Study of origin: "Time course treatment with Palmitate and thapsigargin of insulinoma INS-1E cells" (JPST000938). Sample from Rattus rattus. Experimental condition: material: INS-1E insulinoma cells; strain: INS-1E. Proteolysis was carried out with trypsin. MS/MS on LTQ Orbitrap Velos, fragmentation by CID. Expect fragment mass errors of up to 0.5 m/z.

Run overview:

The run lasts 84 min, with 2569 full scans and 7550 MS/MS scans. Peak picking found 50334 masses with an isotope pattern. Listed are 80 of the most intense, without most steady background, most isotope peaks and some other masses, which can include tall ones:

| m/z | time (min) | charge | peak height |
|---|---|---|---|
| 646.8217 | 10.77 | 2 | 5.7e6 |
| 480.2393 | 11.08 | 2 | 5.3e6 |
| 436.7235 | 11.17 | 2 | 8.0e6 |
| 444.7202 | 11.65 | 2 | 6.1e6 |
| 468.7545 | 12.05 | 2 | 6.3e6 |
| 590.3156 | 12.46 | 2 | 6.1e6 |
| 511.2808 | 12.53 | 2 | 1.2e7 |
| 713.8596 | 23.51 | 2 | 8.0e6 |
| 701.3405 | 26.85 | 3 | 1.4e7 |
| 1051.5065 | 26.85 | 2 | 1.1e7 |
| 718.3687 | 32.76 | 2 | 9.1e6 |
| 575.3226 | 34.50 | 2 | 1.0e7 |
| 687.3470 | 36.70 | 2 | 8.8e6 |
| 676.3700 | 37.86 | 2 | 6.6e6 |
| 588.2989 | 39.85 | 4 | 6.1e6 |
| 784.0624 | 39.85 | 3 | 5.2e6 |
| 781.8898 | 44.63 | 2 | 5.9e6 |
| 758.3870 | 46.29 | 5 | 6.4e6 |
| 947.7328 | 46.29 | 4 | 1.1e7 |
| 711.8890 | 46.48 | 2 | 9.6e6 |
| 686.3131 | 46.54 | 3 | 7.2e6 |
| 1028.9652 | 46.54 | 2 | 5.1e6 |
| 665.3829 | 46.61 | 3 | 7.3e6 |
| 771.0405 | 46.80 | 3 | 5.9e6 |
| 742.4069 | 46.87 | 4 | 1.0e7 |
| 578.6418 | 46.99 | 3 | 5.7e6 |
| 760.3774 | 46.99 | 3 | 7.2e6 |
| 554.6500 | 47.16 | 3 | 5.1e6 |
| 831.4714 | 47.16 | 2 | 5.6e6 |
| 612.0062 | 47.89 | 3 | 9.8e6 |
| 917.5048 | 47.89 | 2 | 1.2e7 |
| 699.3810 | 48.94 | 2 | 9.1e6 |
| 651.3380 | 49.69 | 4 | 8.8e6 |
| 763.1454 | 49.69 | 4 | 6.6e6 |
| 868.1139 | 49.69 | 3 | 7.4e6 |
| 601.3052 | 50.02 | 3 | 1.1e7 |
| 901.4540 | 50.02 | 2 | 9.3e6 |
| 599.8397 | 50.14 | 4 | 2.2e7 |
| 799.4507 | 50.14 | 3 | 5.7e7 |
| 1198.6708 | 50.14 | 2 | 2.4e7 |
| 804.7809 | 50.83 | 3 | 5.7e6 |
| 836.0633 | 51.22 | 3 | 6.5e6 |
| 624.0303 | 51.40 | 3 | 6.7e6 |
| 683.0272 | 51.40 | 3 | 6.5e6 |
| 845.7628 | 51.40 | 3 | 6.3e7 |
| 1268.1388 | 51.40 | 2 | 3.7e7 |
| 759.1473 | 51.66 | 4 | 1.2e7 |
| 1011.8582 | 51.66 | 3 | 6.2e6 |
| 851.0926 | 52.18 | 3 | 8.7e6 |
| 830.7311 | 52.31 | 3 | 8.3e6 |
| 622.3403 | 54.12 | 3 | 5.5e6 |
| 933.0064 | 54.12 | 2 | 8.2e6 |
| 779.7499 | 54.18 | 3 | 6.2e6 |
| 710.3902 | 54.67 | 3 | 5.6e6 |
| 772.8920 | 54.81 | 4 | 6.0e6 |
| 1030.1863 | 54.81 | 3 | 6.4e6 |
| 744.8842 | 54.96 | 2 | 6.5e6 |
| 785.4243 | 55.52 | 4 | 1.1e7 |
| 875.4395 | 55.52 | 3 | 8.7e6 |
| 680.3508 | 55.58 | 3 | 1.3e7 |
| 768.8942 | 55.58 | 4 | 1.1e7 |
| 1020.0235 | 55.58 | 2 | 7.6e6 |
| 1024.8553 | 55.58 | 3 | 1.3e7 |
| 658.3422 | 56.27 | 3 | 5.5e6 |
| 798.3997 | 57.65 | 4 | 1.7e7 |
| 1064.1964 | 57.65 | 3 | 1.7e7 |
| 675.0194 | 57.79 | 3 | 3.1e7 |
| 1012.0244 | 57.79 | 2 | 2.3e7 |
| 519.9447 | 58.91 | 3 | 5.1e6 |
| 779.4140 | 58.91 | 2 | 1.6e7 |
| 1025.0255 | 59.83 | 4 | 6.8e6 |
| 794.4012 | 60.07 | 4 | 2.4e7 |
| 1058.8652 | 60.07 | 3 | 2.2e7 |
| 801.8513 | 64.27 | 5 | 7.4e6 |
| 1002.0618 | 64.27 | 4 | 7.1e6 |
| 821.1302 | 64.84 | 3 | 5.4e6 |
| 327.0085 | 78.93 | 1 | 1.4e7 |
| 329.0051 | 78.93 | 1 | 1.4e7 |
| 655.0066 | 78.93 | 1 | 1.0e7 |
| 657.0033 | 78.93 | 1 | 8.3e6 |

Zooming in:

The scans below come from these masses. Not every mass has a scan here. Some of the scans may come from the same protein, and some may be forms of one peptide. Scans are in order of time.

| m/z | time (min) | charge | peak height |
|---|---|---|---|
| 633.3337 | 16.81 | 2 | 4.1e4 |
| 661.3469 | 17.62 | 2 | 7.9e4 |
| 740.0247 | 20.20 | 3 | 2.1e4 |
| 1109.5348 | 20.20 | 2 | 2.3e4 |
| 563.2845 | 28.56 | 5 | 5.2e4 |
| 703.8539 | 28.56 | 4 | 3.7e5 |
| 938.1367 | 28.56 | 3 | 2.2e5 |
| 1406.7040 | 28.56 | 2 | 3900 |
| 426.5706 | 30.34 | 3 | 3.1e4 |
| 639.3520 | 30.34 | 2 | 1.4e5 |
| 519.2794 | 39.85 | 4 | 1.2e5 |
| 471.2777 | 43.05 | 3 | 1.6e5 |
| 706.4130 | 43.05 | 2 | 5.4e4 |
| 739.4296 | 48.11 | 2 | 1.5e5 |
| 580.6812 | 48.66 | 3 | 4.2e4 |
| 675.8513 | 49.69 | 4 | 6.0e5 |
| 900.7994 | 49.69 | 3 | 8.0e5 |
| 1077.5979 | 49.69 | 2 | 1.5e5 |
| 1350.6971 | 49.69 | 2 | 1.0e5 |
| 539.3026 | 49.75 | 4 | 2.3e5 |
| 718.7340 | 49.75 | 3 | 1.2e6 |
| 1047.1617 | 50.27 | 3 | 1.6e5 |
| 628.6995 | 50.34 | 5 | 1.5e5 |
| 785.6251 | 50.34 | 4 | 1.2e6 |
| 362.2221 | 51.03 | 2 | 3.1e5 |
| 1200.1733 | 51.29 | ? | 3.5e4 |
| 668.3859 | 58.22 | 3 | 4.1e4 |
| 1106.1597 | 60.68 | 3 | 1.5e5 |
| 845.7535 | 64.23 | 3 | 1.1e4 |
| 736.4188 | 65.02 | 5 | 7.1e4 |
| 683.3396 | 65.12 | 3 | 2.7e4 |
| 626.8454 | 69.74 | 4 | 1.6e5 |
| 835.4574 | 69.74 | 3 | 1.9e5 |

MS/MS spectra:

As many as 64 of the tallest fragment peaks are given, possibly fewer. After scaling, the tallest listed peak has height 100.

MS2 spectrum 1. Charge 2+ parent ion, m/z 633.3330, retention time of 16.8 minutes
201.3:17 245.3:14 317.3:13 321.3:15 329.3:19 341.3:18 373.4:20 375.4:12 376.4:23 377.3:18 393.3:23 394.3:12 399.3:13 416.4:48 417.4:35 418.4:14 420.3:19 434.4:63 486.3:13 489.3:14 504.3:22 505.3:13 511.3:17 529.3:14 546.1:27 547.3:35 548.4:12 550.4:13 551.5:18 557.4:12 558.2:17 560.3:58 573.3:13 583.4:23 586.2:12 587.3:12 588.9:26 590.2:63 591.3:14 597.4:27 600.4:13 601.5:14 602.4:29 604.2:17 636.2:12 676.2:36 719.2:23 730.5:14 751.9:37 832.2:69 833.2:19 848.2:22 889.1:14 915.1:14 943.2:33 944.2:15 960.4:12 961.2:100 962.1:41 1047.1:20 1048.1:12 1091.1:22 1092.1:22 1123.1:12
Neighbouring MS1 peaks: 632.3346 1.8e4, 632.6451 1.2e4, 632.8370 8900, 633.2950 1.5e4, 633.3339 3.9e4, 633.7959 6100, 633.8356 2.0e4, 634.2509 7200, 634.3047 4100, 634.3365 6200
Call: [+304.2054]-ELETAQDR (75%)
Source protein: Nucleoprotein TPR (Tpr, F1MA98, Rattus norvegicus), if the peptide is right
What each peak is:
201.3 17 n/a
245.3 14 y4^2
317.3 13 n/a
321.3 15 n/a
329.3 19 n/a
341.3 18 n/a
373.4 20 n/a
375.4 12 n/a
376.4 23 n/a
377.3 18 n/a
393.3 23 n/a
394.3 12 n/a
399.3 13 n/a
416.4 48 n/a
417.4 35 n/a
418.4 14 n/a
420.3 19 n/a
434.4 63 b1
486.3 13 n/a
489.3 14 n/a
504.3 22 n/a
505.3 13 n/a
511.3 17 n/a
529.3 14 b2-H2O
546.1 27 n/a
547.3 35 b2
548.4 12 b2 M+1
550.4 13 n/a
551.5 18 n/a
557.4 12 n/a
558.2 17 n/a
560.3 58 n/a
573.3 13 n/a
583.4 23 n/a
586.2 12 n/a
587.3 12 n/a
588.9 26 n/a
590.2 63 y5
591.3 14 y5 M+1
597.4 27 n/a
600.4 13 n/a
601.5 14 n/a
602.4 29 n/a
604.2 17 n/a
636.2 12 n/a
676.2 36 b3
719.2 23 y6
730.5 14 n/a
751.9 37 n/a
832.2 69 y7
833.2 19 y7 M+1
848.2 22 b5
889.1 14 n/a
915.1 14 n/a
943.2 33 n/a
944.2 15 n/a
960.4 12 n/a
961.2 100 n/a
962.1 41 n/a
1047.1 20 n/a
1048.1 12 n/a
1091.1 22 n/a
1092.1 22 n/a
1123.1 12 n/a

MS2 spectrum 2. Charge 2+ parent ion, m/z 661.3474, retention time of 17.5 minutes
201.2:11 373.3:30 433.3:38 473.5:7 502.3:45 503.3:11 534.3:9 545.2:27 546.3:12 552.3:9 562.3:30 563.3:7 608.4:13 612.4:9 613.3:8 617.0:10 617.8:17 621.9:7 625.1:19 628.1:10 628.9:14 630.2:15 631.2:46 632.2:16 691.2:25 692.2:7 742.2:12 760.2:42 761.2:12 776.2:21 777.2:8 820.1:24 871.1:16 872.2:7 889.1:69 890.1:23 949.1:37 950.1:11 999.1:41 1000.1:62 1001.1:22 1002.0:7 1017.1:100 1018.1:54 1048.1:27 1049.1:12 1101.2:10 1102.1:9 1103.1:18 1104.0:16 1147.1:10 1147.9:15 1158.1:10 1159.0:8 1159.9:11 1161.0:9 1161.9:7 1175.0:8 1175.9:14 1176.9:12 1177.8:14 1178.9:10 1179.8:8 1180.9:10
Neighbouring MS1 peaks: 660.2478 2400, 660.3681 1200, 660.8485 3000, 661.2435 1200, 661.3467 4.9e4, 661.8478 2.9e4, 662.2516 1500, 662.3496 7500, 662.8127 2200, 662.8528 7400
Call: [+304.2054]-QEEEEVVR (99%)
Source protein: YTH domain-containing family protein (Ythdf1, F7F2Q6, Rattus norvegicus)
What each peak is:
201.2 11 n/a
373.3 30 y3
433.3 38 b1
473.5 7 n/a
502.3 45 y4
503.3 11 y4 M+1
534.3 9 a2
545.2 27 b2-NH3
546.3 12 b2-NH3 M+1
552.3 9 n/a
562.3 30 b2
563.3 7 b2 M+1
608.4 13 n/a
612.4 9 n/a
613.3 8 n/a
617.0 10 n/a
617.8 17 n/a
621.9 7 n/a
625.1 19 n/a
628.1 10 n/a
628.9 14 n/a
630.2 15 n/a
631.2 46 y5
632.2 16 y5 M+1
691.2 25 b3
692.2 7 b3 M+1
742.2 12 y6-H2O
760.2 42 y6
761.2 12 y6 M+1
776.2 21 n/a
777.2 8 n/a
820.1 24 b4
871.1 16 n/a
872.2 7 n/a
889.1 69 y7
890.1 23 y7 M+1
949.1 37 b5
950.1 11 b5 M+1
999.1 41 n/a
1000.1 62 n/a
1001.1 22 n/a
1002.0 7 n/a
1017.1 100 n/a
1018.1 54 n/a
1048.1 27 n/a
1049.1 12 n/a
1101.2 10 n/a
1102.1 9 n/a
1103.1 18 n/a
1104.0 16 n/a
1147.1 10 n/a
1147.9 15 n/a
1158.1 10 n/a
1159.0 8 n/a
1159.9 11 n/a
1161.0 9 n/a
1161.9 7 n/a
1175.0 8 n/a
1175.9 14 n/a
1176.9 12 n/a
1177.8 14 n/a
1178.9 10 n/a
1179.8 8 n/a
1180.9 10 n/a

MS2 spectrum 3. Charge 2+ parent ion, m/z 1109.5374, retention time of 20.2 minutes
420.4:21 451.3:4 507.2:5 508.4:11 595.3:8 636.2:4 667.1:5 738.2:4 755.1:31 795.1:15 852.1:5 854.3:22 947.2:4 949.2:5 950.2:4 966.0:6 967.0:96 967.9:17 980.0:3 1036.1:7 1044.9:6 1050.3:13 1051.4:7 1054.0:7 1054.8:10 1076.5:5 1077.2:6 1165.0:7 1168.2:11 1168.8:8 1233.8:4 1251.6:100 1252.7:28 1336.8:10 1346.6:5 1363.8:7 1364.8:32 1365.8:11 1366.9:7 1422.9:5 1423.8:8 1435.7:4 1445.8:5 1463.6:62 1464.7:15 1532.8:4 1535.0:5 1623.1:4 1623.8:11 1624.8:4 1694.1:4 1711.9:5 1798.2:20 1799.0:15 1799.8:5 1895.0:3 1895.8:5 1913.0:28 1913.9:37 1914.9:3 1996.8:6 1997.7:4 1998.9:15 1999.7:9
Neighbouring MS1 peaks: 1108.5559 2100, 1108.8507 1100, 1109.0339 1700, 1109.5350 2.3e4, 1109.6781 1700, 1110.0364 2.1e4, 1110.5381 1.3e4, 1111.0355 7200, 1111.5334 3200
Call: [+304.2054]-DSC[+57.0215]QGDSGGPVVC[+57.0215]SGK[+304.2054] (99%)
Source protein: Serine protease 1 (PRSS1, P00760, Bos taurus), a common contaminant
What each peak is:
420.4 21 b1
451.3 4 y1
507.2 5 b2
508.4 11 y2
595.3 8 y3
636.2 4 n/a
667.1 5 b3
738.2 4 n/a
755.1 31 y4
795.1 15 b4
852.1 5 n/a
854.3 22 y5
947.2 4 n/a
949.2 5 b6-H2O
950.2 4 n/a
966.0 6 n/a
967.0 96 n/a
967.9 17 n/a
980.0 3 n/a
1036.1 7 n/a
1044.9 6 n/a
1050.3 13 n/a
1051.4 7 n/a
1054.0 7 n/a
1054.8 10 n/a
1076.5 5 n/a
1077.2 6 n/a
1165.0 7 n/a
1168.2 11 n/a
1168.8 8 n/a
1233.8 4 n/a
1251.6 100 y10
1252.7 28 y10 M+1
1336.8 10 n/a
1346.6 5 b11-H2O
1363.8 7 n/a
1364.8 32 b11
1365.8 11 b11 M+1
1366.9 7 n/a
1422.9 5 n/a
1423.8 8 y12
1435.7 4 a12
1445.8 5 b12-H2O
1463.6 62 b12
1464.7 15 b12 M+1
1532.8 4 n/a
1535.0 5 n/a
1623.1 4 n/a
1623.8 11 b13
1624.8 4 b13 M+1
1694.1 4 n/a
1711.9 5 y14
1798.2 20 n/a
1799.0 15 n/a
1799.8 5 n/a
1895.0 3 n/a
1895.8 5 n/a
1913.0 28 n/a
1913.9 37 n/a
1914.9 3 n/a
1996.8 6 n/a
1997.7 4 n/a
1998.9 15 n/a
1999.7 9 n/a

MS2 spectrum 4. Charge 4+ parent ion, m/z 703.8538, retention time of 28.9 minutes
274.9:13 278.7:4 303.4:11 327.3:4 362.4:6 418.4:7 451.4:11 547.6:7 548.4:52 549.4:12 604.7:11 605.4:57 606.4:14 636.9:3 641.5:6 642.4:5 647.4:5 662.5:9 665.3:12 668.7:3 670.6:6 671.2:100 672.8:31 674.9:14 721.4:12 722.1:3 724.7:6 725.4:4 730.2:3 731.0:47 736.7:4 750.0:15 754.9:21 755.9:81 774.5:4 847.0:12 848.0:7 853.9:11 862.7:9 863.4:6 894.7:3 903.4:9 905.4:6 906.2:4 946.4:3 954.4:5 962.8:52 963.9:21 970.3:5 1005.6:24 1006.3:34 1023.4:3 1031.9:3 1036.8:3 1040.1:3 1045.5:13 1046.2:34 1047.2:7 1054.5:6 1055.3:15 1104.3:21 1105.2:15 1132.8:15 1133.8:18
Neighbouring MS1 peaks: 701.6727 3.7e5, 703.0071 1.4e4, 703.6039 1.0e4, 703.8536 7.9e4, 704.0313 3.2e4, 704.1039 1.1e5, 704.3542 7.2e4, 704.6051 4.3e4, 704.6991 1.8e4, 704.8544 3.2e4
Call: [+304.2054]-GPPPPPGDENREM[+15.9949]DDPSVGPK[+304.2054] (98%)
Source protein: Splicing factor 3b, subunit 2 (Predicted), isoform CRA_a (Sf3b2, A6HZ38, Rattus norvegicus)
What each peak is:
274.9 13 y2^2
278.7 4 n/a
303.4 11 y3^2
327.3 4 n/a
362.4 6 b1
418.4 7 n/a
451.4 11 y1
547.6 7 n/a
548.4 52 y2
549.4 12 y2 M+1
604.7 11 n/a
605.4 57 y3
606.4 14 y3 M+1
636.9 3 n/a
641.5 6 n/a
642.4 5 n/a
647.4 5 n/a
662.5 9 n/a
665.3 12 n/a
668.7 3 n/a
670.6 6 n/a
671.2 100 n/a
672.8 31 n/a
674.9 14 n/a
721.4 12 n/a
722.1 3 n/a
724.7 6 n/a
725.4 4 n/a
730.2 3 n/a
731.0 47 n/a
736.7 4 n/a
750.0 15 n/a
754.9 21 n/a
755.9 81 n/a
774.5 4 n/a
847.0 12 n/a
848.0 7 n/a
853.9 11 n/a
862.7 9 n/a
863.4 6 n/a
894.7 3 n/a
903.4 9 n/a
905.4 6 b14^2
906.2 4 n/a
946.4 3 n/a
954.4 5 n/a
962.8 52 b15^2
963.9 21 n/a
970.3 5 n/a
1005.6 24 n/a
1006.3 34 n/a
1023.4 3 n/a
1031.9 3 y16^2
1036.8 3 n/a
1040.1 3 n/a
1045.5 13 n/a
1046.2 34 b17-H2O^2
1047.2 7 n/a
1054.5 6 n/a
1055.3 15 b17^2
1104.3 21 n/a
1105.2 15 n/a
1132.8 15 n/a
1133.8 18 n/a

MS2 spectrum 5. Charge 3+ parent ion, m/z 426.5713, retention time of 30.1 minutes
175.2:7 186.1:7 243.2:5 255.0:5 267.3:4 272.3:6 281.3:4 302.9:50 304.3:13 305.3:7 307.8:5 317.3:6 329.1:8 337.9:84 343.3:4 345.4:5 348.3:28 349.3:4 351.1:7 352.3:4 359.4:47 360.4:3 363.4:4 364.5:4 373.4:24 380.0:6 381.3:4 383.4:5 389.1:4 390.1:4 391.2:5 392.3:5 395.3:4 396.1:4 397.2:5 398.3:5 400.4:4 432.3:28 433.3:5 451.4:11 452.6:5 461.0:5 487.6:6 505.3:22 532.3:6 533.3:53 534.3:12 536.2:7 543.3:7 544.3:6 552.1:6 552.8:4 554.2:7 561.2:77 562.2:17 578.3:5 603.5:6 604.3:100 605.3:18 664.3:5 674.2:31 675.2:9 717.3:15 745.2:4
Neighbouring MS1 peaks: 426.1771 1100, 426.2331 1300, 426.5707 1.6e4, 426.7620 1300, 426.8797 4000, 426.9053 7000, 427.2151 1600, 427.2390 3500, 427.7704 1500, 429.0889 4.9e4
Call: [+304.2054]-DIAIEQER (98%)
Source protein: Protein-tyrosine kinase 2-beta (Ptk2b, P70600, Rattus norvegicus)
What each peak is:
175.2 7 y1
186.1 7 n/a
243.2 5 n/a
255.0 5 n/a
267.3 4 n/a
272.3 6 n/a
281.3 4 n/a
302.9 50 b3^2
304.3 13 y2
305.3 7 n/a
307.8 5 n/a
317.3 6 n/a
329.1 8 n/a
337.9 84 y5^2
343.3 4 n/a
345.4 5 n/a
348.3 28 n/a
349.3 4 n/a
351.1 7 n/a
352.3 4 n/a
359.4 47 b4^2
360.4 3 n/a
363.4 4 n/a
364.5 4 n/a
373.4 24 y6^2
380.0 6 n/a
381.3 4 n/a
383.4 5 n/a
389.1 4 n/a
390.1 4 n/a
391.2 5 n/a
392.3 5 n/a
395.3 4 n/a
396.1 4 n/a
397.2 5 n/a
398.3 5 n/a
400.4 4 n/a
432.3 28 y3
433.3 5 y3 M+1
451.4 11 n/a
452.6 5 n/a
461.0 5 n/a
487.6 6 n/a
505.3 22 a2
532.3 6 n/a
533.3 53 b2
534.3 12 b2 M+1
536.2 7 n/a
543.3 7 n/a
544.3 6 n/a
552.1 6 n/a
552.8 4 n/a
554.2 7 n/a
561.2 77 y4
562.2 17 y4 M+1
578.3 5 n/a
603.5 6 n/a
604.3 100 b3
605.3 18 b3 M+1
664.3 5 n/a
674.2 31 y5
675.2 9 y5 M+1
717.3 15 b4
745.2 4 n/a

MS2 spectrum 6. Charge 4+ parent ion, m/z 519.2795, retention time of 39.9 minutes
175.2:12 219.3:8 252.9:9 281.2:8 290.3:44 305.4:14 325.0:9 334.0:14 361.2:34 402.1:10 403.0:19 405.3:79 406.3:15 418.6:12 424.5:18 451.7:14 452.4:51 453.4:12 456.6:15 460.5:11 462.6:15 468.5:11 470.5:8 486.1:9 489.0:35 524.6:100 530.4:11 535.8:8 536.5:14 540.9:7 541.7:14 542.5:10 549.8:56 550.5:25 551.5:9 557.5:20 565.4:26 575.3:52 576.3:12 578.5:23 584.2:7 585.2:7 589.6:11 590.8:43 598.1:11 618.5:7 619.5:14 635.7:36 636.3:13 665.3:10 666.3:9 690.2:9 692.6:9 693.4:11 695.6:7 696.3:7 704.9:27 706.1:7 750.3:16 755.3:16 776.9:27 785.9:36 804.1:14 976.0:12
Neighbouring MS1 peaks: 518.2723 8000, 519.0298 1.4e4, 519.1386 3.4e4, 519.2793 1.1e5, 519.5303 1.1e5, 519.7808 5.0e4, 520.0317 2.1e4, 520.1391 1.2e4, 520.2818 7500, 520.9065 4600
Call: [+304.2054]-FLTK[+304.2054]GDNN[+0.9840]AVDDR (70%); else [+304.2054]-FLTK[+304.2054]GDN[+0.9840]NAVDDR (25%)
Source protein: Signal peptidase complex catalytic subunit SEC11A (Sec11a, P42667, Rattus norvegicus)
What each peak is, taking the likeliest candidate:
175.2 12 y1
219.3 8 n/a
252.9 9 y4^2
281.2 8 n/a
290.3 44 y2
305.4 14 n/a
325.0 9 n/a
334.0 14 n/a
361.2 34 n/a
402.1 10 n/a
403.0 19 y7^2
405.3 79 y3
406.3 15 y3 M+1
418.6 12 n/a
424.5 18 a1
451.7 14 n/a
452.4 51 b1
453.4 12 b1 M+1
456.6 15 n/a
460.5 11 y8^2
462.6 15 n/a
468.5 11 n/a
470.5 8 y10^3
486.1 9 n/a
489.0 35 y9^2
524.6 100 n/a
530.4 11 n/a
535.8 8 n/a
536.5 14 n/a
540.9 7 n/a
541.7 14 n/a
542.5 10 n/a
549.8 56 b4^2
550.5 25 n/a
551.5 9 n/a
557.5 20 n/a
565.4 26 b2
575.3 52 y5
576.3 12 y5 M+1
578.5 23 b5^2
584.2 7 n/a
585.2 7 n/a
589.6 11 n/a
590.8 43 n/a
598.1 11 n/a
618.5 7 n/a
619.5 14 n/a
635.7 36 b6^2
636.3 13 n/a
665.3 10 n/a
666.3 9 n/a
690.2 9 n/a
692.6 9 n/a
693.4 11 b7^2
695.6 7 n/a
696.3 7 n/a
704.9 27 y10^2
706.1 7 n/a
750.3 16 n/a
755.3 16 n/a
776.9 27 n/a
785.9 36 b9^2
804.1 14 n/a
976.0 12 n/a

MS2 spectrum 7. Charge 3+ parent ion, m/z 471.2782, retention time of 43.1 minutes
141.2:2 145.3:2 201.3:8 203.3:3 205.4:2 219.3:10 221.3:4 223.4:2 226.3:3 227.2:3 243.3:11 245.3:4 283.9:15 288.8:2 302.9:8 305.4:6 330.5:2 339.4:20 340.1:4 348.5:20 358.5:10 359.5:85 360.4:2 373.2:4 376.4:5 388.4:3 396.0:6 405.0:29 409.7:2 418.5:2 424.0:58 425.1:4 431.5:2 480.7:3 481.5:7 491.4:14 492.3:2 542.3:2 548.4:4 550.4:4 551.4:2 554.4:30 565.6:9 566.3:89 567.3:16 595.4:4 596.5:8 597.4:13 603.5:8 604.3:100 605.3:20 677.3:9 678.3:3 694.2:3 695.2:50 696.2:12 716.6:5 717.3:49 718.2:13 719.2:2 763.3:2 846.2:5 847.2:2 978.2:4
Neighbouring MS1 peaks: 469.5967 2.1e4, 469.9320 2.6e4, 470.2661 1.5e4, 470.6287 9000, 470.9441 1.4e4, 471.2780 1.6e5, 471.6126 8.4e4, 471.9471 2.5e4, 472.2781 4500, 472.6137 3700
Call: [+304.2054]-ADILEDK[+304.2054] (95%)
Source protein: Heterogeneous nuclear ribonucleoprotein M (Hnrnpm, Q62826, Rattus norvegicus)
What each peak is:
141.2 2 n/a
145.3 2 n/a
201.3 8 n/a
203.3 3 n/a
205.4 2 n/a
219.3 10 n/a
221.3 4 n/a
223.4 2 n/a
226.3 3 n/a
227.2 3 n/a
243.3 11 n/a
245.3 4 n/a
283.9 15 y2^2
288.8 2 n/a
302.9 8 b3^2
305.4 6 n/a
330.5 2 n/a
339.4 20 n/a
340.1 4 n/a
348.5 20 n/a
358.5 10 n/a
359.5 85 b4^2
360.4 2 n/a
373.2 4 n/a
376.4 5 n/a
388.4 3 n/a
396.0 6 n/a
405.0 29 y4^2
409.7 2 n/a
418.5 2 n/a
424.0 58 b5^2
425.1 4 n/a
431.5 2 n/a
480.7 3 n/a
481.5 7 n/a
491.4 14 b2
492.3 2 b2 M+1
542.3 2 n/a
548.4 4 y2-H2O
550.4 4 n/a
551.4 2 n/a
554.4 30 n/a
565.6 9 n/a
566.3 89 y2
567.3 16 y2 M+1
595.4 4 n/a
596.5 8 n/a
597.4 13 n/a
603.5 8 n/a
604.3 100 b3
605.3 20 b3 M+1
677.3 9 y3-H2O
678.3 3 y3-H2O M+1
694.2 3 n/a
695.2 50 y3
696.2 12 y3 M+1
716.6 5 n/a
717.3 49 b4
718.2 13 b4 M+1
719.2 2 n/a
763.3 2 n/a
846.2 5 n/a
847.2 2 n/a
978.2 4 n/a

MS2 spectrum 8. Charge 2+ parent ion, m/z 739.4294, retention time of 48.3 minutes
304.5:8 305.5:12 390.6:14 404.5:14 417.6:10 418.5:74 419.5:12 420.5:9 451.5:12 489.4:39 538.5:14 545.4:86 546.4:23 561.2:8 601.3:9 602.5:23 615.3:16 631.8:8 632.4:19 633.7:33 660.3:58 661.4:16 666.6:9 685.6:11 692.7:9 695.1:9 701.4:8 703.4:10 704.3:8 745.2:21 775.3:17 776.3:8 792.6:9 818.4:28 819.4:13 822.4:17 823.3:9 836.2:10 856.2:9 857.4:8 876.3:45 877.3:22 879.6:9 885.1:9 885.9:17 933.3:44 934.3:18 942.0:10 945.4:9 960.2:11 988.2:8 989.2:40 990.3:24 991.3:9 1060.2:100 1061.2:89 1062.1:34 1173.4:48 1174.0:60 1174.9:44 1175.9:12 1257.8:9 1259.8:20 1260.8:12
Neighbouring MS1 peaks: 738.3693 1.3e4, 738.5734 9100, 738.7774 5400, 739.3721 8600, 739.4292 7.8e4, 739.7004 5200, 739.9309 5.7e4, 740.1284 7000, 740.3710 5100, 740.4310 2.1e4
Call: no peptide assigned

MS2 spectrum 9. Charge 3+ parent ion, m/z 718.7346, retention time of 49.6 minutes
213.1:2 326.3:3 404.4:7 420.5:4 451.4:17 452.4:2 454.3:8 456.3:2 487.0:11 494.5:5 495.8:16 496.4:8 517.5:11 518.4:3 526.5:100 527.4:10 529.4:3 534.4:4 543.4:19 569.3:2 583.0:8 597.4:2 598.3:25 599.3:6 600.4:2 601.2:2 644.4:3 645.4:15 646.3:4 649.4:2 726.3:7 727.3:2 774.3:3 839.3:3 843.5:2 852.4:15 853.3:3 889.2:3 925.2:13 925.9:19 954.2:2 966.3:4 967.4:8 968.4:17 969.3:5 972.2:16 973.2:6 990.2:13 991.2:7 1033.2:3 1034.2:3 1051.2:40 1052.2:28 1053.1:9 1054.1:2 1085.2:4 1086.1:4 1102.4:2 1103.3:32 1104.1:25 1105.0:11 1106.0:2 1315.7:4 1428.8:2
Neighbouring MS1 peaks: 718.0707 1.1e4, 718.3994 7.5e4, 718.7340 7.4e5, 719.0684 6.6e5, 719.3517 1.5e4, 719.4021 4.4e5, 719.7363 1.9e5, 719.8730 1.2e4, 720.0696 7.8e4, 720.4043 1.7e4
Call: [+304.2054]-VLQEDTLPDLQM[+15.9949]K[+304.2054] (99%)
Source protein: Basigin (Bsg, P26453, Rattus norvegicus)
What each peak is:
213.1 2 n/a
326.3 3 n/a
404.4 7 b1
420.5 4 n/a
451.4 17 y1
452.4 2 y1 M+1
454.3 8 n/a
456.3 2 n/a
487.0 11 b6-H2O^2
494.5 5 n/a
495.8 16 b6^2
496.4 8 n/a
517.5 11 b2 or y6-H2O^2
518.4 3 n/a
526.5 100 y6^2
527.4 10 n/a
529.4 3 n/a
534.4 4 n/a
543.4 19 b7-H2O^2
569.3 2 n/a
583.0 8 y7^2
597.4 2 n/a
598.3 25 y2
599.3 6 y2 M+1
600.4 2 n/a
601.2 2 n/a
644.4 3 n/a
645.4 15 b3
646.3 4 b3 M+1
649.4 2 n/a
726.3 7 y3
727.3 2 y3 M+1
774.3 3 b4
839.3 3 y4
843.5 2 b12-H2O^2
852.4 15 b12^2
853.3 3 n/a
889.2 3 b5
925.2 13 n/a
925.9 19 n/a
954.2 2 n/a
966.3 4 n/a
967.4 8 n/a
968.4 17 n/a
969.3 5 n/a
972.2 16 n/a
973.2 6 n/a
990.2 13 b6
991.2 7 b6 M+1
1033.2 3 n/a
1034.2 3 n/a
1051.2 40 y6
1052.2 28 y6 M+1
1053.1 9 n/a
1054.1 2 n/a
1085.2 4 n/a
1086.1 4 n/a
1102.4 2 n/a
1103.3 32 b7
1104.1 25 b7 M+1
1105.0 11 n/a
1106.0 2 n/a
1315.7 4 b9
1428.8 2 b10

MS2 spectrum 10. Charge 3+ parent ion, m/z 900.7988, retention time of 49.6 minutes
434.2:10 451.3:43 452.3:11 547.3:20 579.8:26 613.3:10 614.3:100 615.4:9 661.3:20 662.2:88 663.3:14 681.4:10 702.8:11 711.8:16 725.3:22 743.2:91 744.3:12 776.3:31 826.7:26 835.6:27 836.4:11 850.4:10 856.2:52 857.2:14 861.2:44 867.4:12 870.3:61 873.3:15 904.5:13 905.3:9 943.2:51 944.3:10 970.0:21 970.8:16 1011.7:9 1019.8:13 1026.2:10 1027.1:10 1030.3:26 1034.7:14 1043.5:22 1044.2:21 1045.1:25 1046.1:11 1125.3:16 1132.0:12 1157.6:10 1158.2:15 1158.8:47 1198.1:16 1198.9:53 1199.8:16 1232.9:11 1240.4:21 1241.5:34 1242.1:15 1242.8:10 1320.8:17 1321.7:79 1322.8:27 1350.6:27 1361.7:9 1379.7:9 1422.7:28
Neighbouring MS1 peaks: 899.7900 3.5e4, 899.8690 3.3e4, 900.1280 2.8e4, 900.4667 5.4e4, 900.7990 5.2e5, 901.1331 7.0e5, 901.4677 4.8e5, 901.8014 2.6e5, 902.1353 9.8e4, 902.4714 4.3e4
Call: [+304.2054]-EIDPGTQLYTM[+15.9949]TSSLEYK[+304.2054] (99%)
Source protein: CD166 antigen (Alcam, O35112, Rattus norvegicus)
What each peak is:
434.2 10 b1 or y1-NH3
451.3 43 y1
452.3 11 y1 M+1
547.3 20 b2
579.8 26 n/a
613.3 10 n/a
614.3 100 y2
615.4 9 y2 M+1
661.3 20 b9^2
662.2 88 b3
663.3 14 b3 M+1
681.4 10 n/a
702.8 11 b10-H2O^2
711.8 16 b10^2
725.3 22 y3-H2O
743.2 91 y3
744.3 12 y3 M+1
776.3 31 b11-H2O^2
826.7 26 n/a
835.6 27 n/a
836.4 11 n/a
850.4 10 n/a
856.2 52 y4
857.2 14 y4 M+1
861.2 44 n/a
867.4 12 n/a
870.3 61 b13-H2O^2
873.3 15 n/a
904.5 13 n/a
905.3 9 n/a
943.2 51 y13^2 or y5
944.3 10 n/a
970.0 21 n/a
970.8 16 n/a
1011.7 9 n/a
1019.8 13 y15^2
1026.2 10 n/a
1027.1 10 n/a
1030.3 26 y6
1034.7 14 n/a
1043.5 22 n/a
1044.2 21 b16^2
1045.1 25 n/a
1046.1 11 n/a
1125.3 16 n/a
1132.0 12 n/a
1157.6 10 n/a
1158.2 15 n/a
1158.8 47 n/a
1198.1 16 n/a
1198.9 53 n/a
1199.8 16 n/a
1232.9 11 n/a
1240.4 21 n/a
1241.5 34 n/a
1242.1 15 n/a
1242.8 10 n/a
1320.8 17 n/a
1321.7 79 b9
1322.8 27 b9 M+1
1350.6 27 n/a
1361.7 9 n/a
1379.7 9 y9
1422.7 28 b10

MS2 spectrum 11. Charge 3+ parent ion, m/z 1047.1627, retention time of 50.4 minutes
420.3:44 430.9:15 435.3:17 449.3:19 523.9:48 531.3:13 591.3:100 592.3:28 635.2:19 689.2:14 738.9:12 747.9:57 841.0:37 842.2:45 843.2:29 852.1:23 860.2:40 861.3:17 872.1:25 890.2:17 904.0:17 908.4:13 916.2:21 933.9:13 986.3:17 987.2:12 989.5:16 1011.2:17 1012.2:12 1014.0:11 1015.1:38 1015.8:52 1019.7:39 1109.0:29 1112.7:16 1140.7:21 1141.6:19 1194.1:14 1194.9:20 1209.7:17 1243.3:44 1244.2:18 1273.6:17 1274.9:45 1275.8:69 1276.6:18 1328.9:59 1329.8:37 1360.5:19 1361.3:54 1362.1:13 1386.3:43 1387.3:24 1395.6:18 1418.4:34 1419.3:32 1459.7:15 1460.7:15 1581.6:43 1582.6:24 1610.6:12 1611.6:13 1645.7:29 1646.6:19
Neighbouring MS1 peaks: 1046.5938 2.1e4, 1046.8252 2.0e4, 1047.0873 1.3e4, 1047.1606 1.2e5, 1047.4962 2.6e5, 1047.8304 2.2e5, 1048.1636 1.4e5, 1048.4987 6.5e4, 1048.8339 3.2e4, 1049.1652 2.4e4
Call: [+304.2054]-DGM[+15.9949]EYPFIGEGEPHVDGEPGDLRFR (90%)
Source protein: DnaJ homolog subfamily B member 11 (Dnajb11, Q6TUG0, Rattus norvegicus)
What each peak is:
420.3 44 b1
430.9 15 y7^2
435.3 17 n/a
449.3 19 a2
523.9 48 y9^2
531.3 13 n/a
591.3 100 y4
592.3 28 y4 M+1
635.2 19 n/a
689.2 14 n/a
738.9 12 y13-H2O^2
747.9 57 y13^2
841.0 37 y15^2
842.2 45 n/a
843.2 29 n/a
852.1 23 n/a
860.2 40 y7
861.3 17 y7 M+1
872.1 25 b13^2
890.2 17 n/a
904.0 17 n/a
908.4 13 n/a
916.2 21 b5
933.9 13 y17^2
986.3 17 n/a
987.2 12 n/a
989.5 16 y8
1011.2 17 n/a
1012.2 12 n/a
1014.0 11 n/a
1015.1 38 n/a
1015.8 52 n/a
1019.7 39 n/a
1109.0 29 n/a
1112.7 16 y20^2
1140.7 21 b18^2
1141.6 19 n/a
1194.1 14 y21^2
1194.9 20 n/a
1209.7 17 n/a
1243.3 44 n/a
1244.2 18 n/a
1273.6 17 b8
1274.9 45 b21^2
1275.8 69 n/a
1276.6 18 n/a
1328.9 59 n/a
1329.8 37 n/a
1360.5 19 y24^2
1361.3 54 n/a
1362.1 13 n/a
1386.3 43 n/a
1387.3 24 n/a
1395.6 18 n/a
1418.4 34 n/a
1419.3 32 n/a
1459.7 15 b10
1460.7 15 b10 M+1
1581.6 43 n/a
1582.6 24 n/a
1610.6 12 n/a
1611.6 13 n/a
1645.7 29 b12
1646.6 19 b12 M+1

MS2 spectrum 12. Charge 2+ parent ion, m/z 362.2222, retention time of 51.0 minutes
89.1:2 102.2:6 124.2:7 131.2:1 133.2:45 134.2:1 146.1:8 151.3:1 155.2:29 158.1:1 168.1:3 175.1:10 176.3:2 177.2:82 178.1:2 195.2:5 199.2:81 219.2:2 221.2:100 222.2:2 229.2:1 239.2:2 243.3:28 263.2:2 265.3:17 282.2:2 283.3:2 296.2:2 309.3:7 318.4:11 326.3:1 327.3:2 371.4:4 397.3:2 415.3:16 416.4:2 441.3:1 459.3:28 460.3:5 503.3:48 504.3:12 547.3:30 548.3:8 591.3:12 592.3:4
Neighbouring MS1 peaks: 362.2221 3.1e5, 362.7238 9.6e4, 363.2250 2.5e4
Call: unknown

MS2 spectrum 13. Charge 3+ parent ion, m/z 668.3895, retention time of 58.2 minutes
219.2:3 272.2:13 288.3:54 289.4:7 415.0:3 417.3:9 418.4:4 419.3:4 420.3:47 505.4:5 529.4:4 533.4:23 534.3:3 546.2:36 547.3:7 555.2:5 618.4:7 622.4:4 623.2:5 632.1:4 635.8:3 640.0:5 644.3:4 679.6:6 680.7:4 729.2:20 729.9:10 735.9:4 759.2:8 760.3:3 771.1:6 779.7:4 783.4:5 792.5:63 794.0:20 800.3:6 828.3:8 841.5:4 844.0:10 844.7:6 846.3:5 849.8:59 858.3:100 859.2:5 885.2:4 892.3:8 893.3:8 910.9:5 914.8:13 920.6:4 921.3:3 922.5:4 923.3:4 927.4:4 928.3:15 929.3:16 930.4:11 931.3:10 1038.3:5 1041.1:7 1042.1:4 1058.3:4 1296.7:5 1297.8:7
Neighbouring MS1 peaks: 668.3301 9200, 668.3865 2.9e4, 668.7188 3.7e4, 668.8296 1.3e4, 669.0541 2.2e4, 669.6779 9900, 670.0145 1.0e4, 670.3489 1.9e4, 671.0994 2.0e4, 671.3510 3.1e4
Call: [+304.2054]-DLILSVLQRDEELR (90%)
Source protein: Synaptotagmin-like protein 4 (Sytl4, Q8VHQ7, Rattus norvegicus)
What each peak is:
219.2 3 n/a
272.2 13 n/a
288.3 54 y2
289.4 7 n/a
415.0 3 n/a
417.3 9 y3
418.4 4 n/a
419.3 4 n/a
420.3 47 b1
505.4 5 a2
529.4 4 n/a
533.4 23 b2
534.3 3 b2 M+1
546.2 36 y4
547.3 7 y4 M+1
555.2 5 n/a
618.4 7 a3
622.4 4 n/a
623.2 5 n/a
632.1 4 n/a
635.8 3 n/a
640.0 5 n/a
644.3 4 n/a
679.6 6 y11^2
680.7 4 n/a
729.2 20 b10^2
729.9 10 n/a
735.9 4 y12^2
759.2 8 n/a
760.3 3 n/a
771.1 6 n/a
779.7 4 n/a
783.4 5 n/a
792.5 63 y13^2
794.0 20 b11^2
800.3 6 n/a
828.3 8 n/a
841.5 4 n/a
844.0 10 n/a
844.7 6 n/a
846.3 5 n/a
849.8 59 n/a
858.3 100 b12^2
859.2 5 n/a
885.2 4 n/a
892.3 8 n/a
893.3 8 n/a
910.9 5 n/a
914.8 13 b13^2
920.6 4 n/a
921.3 3 n/a
922.5 4 n/a
923.3 4 n/a
927.4 4 n/a
928.3 15 n/a
929.3 16 n/a
930.4 11 n/a
931.3 10 n/a
1038.3 5 n/a
1041.1 7 n/a
1042.1 4 n/a
1058.3 4 n/a
1296.7 5 n/a
1297.8 7 n/a

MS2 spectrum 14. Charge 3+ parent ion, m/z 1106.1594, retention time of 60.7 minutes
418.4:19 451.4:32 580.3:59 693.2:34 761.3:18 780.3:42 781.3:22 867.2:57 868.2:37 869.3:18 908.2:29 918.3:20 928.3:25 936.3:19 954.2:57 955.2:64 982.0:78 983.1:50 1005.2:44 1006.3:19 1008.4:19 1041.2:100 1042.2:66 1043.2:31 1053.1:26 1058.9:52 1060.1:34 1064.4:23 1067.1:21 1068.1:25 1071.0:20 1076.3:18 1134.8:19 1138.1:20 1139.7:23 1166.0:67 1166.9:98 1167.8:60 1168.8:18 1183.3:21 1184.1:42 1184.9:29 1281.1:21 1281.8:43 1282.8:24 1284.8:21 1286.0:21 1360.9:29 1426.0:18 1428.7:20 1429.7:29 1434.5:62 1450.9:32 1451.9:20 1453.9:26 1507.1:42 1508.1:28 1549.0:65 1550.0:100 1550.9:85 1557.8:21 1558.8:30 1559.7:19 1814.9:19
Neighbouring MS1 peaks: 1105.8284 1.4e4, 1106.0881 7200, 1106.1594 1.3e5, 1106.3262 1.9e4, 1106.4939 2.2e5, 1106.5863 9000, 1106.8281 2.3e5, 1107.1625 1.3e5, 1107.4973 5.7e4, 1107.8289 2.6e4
Call: no reliable match

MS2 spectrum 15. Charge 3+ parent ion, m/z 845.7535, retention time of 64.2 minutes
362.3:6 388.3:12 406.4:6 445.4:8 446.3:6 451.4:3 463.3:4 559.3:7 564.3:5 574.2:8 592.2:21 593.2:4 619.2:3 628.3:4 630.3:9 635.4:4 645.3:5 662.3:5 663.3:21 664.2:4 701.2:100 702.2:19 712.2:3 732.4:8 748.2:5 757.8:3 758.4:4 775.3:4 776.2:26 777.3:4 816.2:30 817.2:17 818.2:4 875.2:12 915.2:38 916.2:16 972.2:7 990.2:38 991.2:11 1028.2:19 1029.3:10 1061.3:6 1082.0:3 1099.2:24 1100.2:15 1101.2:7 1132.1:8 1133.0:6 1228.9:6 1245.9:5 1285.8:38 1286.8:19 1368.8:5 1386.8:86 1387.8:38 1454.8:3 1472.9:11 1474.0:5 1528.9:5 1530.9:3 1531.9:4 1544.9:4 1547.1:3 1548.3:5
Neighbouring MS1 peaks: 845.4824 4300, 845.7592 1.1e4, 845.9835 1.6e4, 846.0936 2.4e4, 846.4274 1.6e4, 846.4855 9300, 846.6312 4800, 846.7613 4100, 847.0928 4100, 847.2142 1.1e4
Call: not identified

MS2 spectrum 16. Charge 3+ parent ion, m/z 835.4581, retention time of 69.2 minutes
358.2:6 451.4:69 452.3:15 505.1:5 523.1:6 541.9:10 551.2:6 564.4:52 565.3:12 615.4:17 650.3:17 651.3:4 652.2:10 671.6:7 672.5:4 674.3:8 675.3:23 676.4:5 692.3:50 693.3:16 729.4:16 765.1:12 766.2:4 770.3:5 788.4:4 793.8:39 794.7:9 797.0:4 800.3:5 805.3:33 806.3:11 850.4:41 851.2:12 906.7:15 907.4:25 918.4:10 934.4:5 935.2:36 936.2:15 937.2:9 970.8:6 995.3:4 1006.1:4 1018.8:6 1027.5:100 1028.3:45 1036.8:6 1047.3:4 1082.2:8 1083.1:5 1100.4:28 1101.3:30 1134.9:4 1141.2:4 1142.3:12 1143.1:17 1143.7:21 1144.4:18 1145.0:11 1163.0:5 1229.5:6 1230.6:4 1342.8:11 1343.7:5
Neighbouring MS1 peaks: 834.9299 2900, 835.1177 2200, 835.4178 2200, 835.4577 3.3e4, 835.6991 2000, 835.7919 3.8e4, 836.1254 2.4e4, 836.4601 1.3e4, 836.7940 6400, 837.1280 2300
Call: [+42.0106]-MITSAAGIISLLDEEEPQLK[+304.2054] (90%)
Source protein: 26S proteasome non-ATPase regulatory subunit 1 (Psmd1, O88761, Rattus norvegicus)
What each peak is:
358.2 6 n/a
451.4 69 y1
452.3 15 y1 M+1
505.1 5 n/a
523.1 6 n/a
541.9 10 b11-H2O^2
551.2 6 n/a
564.4 52 y2
565.3 12 y2 M+1
615.4 17 n/a
650.3 17 n/a
651.3 4 n/a
652.2 10 n/a
671.6 7 n/a
672.5 4 n/a
674.3 8 b7
675.3 23 y3-NH3
676.4 5 y3-NH3 M+1
692.3 50 y3
693.3 16 y3 M+1
729.4 16 b14^2
765.1 12 n/a
766.2 4 n/a
770.3 5 n/a
788.4 4 n/a
793.8 39 b15^2
794.7 9 n/a
797.0 4 n/a
800.3 5 n/a
805.3 33 n/a
806.3 11 n/a
850.4 41 n/a
851.2 12 n/a
906.7 15 n/a
907.4 25 n/a
918.4 10 y5
934.4 5 n/a
935.2 36 n/a
936.2 15 n/a
937.2 9 n/a
970.8 6 n/a
995.3 4 n/a
1006.1 4 n/a
1018.8 6 n/a
1027.5 100 b19^2
1028.3 45 n/a
1036.8 6 n/a
1047.3 4 y6
1082.2 8 n/a
1083.1 5 n/a
1100.4 28 n/a
1101.3 30 n/a
1134.9 4 n/a
1141.2 4 n/a
1142.3 12 n/a
1143.1 17 n/a
1143.7 21 n/a
1144.4 18 n/a
1145.0 11 n/a
1163.0 5 n/a
1229.5 6 n/a
1230.6 4 n/a
1342.8 11 n/a
1343.7 5 n/a

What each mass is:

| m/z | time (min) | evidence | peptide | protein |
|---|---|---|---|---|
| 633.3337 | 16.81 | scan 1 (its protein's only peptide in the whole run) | [+304.2054]-ELETAQDR (uncertain) | Tpr, if the peptide is right (rests on one peptide) |
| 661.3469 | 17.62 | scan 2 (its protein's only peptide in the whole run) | [+304.2054]-QEEEEVVR | Ythdf1 (rests on one peptide) |
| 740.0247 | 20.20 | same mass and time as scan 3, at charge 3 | [+304.2054]-DSC[+57.0215]QGDSGGPVVC[+57.0215]SGK[+304.2054] | PRSS1 of Bos taurus, a contaminant |
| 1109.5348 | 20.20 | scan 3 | [+304.2054]-DSC[+57.0215]QGDSGGPVVC[+57.0215]SGK[+304.2054] | PRSS1 of Bos taurus, a contaminant |
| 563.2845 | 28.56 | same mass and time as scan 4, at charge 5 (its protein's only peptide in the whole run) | [+304.2054]-GPPPPPGDENREM[+15.9949]DDPSVGPK[+304.2054] | Sf3b2 (rests on one peptide) |
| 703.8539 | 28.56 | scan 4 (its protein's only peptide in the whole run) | [+304.2054]-GPPPPPGDENREM[+15.9949]DDPSVGPK[+304.2054] | Sf3b2 (rests on one peptide) |
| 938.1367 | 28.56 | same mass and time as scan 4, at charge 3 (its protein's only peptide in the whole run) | [+304.2054]-GPPPPPGDENREM[+15.9949]DDPSVGPK[+304.2054] | Sf3b2 (rests on one peptide) |
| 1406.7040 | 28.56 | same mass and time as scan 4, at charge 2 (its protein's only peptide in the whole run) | [+304.2054]-GPPPPPGDENREM[+15.9949]DDPSVGPK[+304.2054] | Sf3b2 (rests on one peptide) |
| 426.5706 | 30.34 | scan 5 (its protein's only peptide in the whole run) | [+304.2054]-DIAIEQER | Ptk2b (rests on one peptide) |
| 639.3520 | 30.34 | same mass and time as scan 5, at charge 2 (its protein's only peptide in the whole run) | [+304.2054]-DIAIEQER | Ptk2b (rests on one peptide) |
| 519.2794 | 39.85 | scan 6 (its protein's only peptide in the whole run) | [+304.2054]-FLTK[+304.2054]GDNN[+0.9840]AVDDR (site uncertain) | Sec11a (rests on one peptide) |
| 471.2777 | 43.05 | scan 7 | [+304.2054]-ADILEDK[+304.2054] | Hnrnpm |
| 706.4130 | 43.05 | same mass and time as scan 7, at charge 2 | [+304.2054]-ADILEDK[+304.2054] | Hnrnpm |
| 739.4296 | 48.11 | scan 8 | not assigned | - |
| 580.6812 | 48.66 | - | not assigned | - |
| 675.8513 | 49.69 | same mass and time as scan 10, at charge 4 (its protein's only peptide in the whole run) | [+304.2054]-EIDPGTQLYTM[+15.9949]TSSLEYK[+304.2054] | Alcam (rests on one peptide) |
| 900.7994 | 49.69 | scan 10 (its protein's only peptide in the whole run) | [+304.2054]-EIDPGTQLYTM[+15.9949]TSSLEYK[+304.2054] | Alcam (rests on one peptide) |
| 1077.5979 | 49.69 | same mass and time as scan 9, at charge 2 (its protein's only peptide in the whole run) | [+304.2054]-VLQEDTLPDLQM[+15.9949]K[+304.2054] | Bsg (rests on one peptide) |
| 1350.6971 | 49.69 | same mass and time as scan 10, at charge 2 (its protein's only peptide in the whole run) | [+304.2054]-EIDPGTQLYTM[+15.9949]TSSLEYK[+304.2054] | Alcam (rests on one peptide) |
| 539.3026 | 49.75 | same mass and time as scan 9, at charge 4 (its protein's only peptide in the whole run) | [+304.2054]-VLQEDTLPDLQM[+15.9949]K[+304.2054] | Bsg (rests on one peptide) |
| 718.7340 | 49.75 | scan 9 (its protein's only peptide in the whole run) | [+304.2054]-VLQEDTLPDLQM[+15.9949]K[+304.2054] | Bsg (rests on one peptide) |
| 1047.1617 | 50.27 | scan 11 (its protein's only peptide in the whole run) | [+304.2054]-DGM[+15.9949]EYPFIGEGEPHVDGEPGDLRFR | Dnajb11 (rests on one peptide) |
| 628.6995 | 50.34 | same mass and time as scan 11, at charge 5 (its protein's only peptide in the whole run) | [+304.2054]-DGM[+15.9949]EYPFIGEGEPHVDGEPGDLRFR | Dnajb11 (rests on one peptide) |
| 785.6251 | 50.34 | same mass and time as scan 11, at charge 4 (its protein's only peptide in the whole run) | [+304.2054]-DGM[+15.9949]EYPFIGEGEPHVDGEPGDLRFR | Dnajb11 (rests on one peptide) |
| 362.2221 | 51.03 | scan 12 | not assigned | - |
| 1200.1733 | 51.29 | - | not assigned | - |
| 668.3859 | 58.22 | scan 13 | [+304.2054]-DLILSVLQRDEELR | Sytl4 |
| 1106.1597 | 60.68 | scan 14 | not assigned | - |
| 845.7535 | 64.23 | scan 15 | not assigned | - |
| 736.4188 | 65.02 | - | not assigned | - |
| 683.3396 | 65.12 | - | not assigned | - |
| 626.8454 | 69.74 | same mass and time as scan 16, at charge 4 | [+42.0106]-MITSAAGIISLLDEEEPQLK[+304.2054] | Psmd1 |
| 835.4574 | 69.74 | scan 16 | [+42.0106]-MITSAAGIISLLDEEEPQLK[+304.2054] | Psmd1 |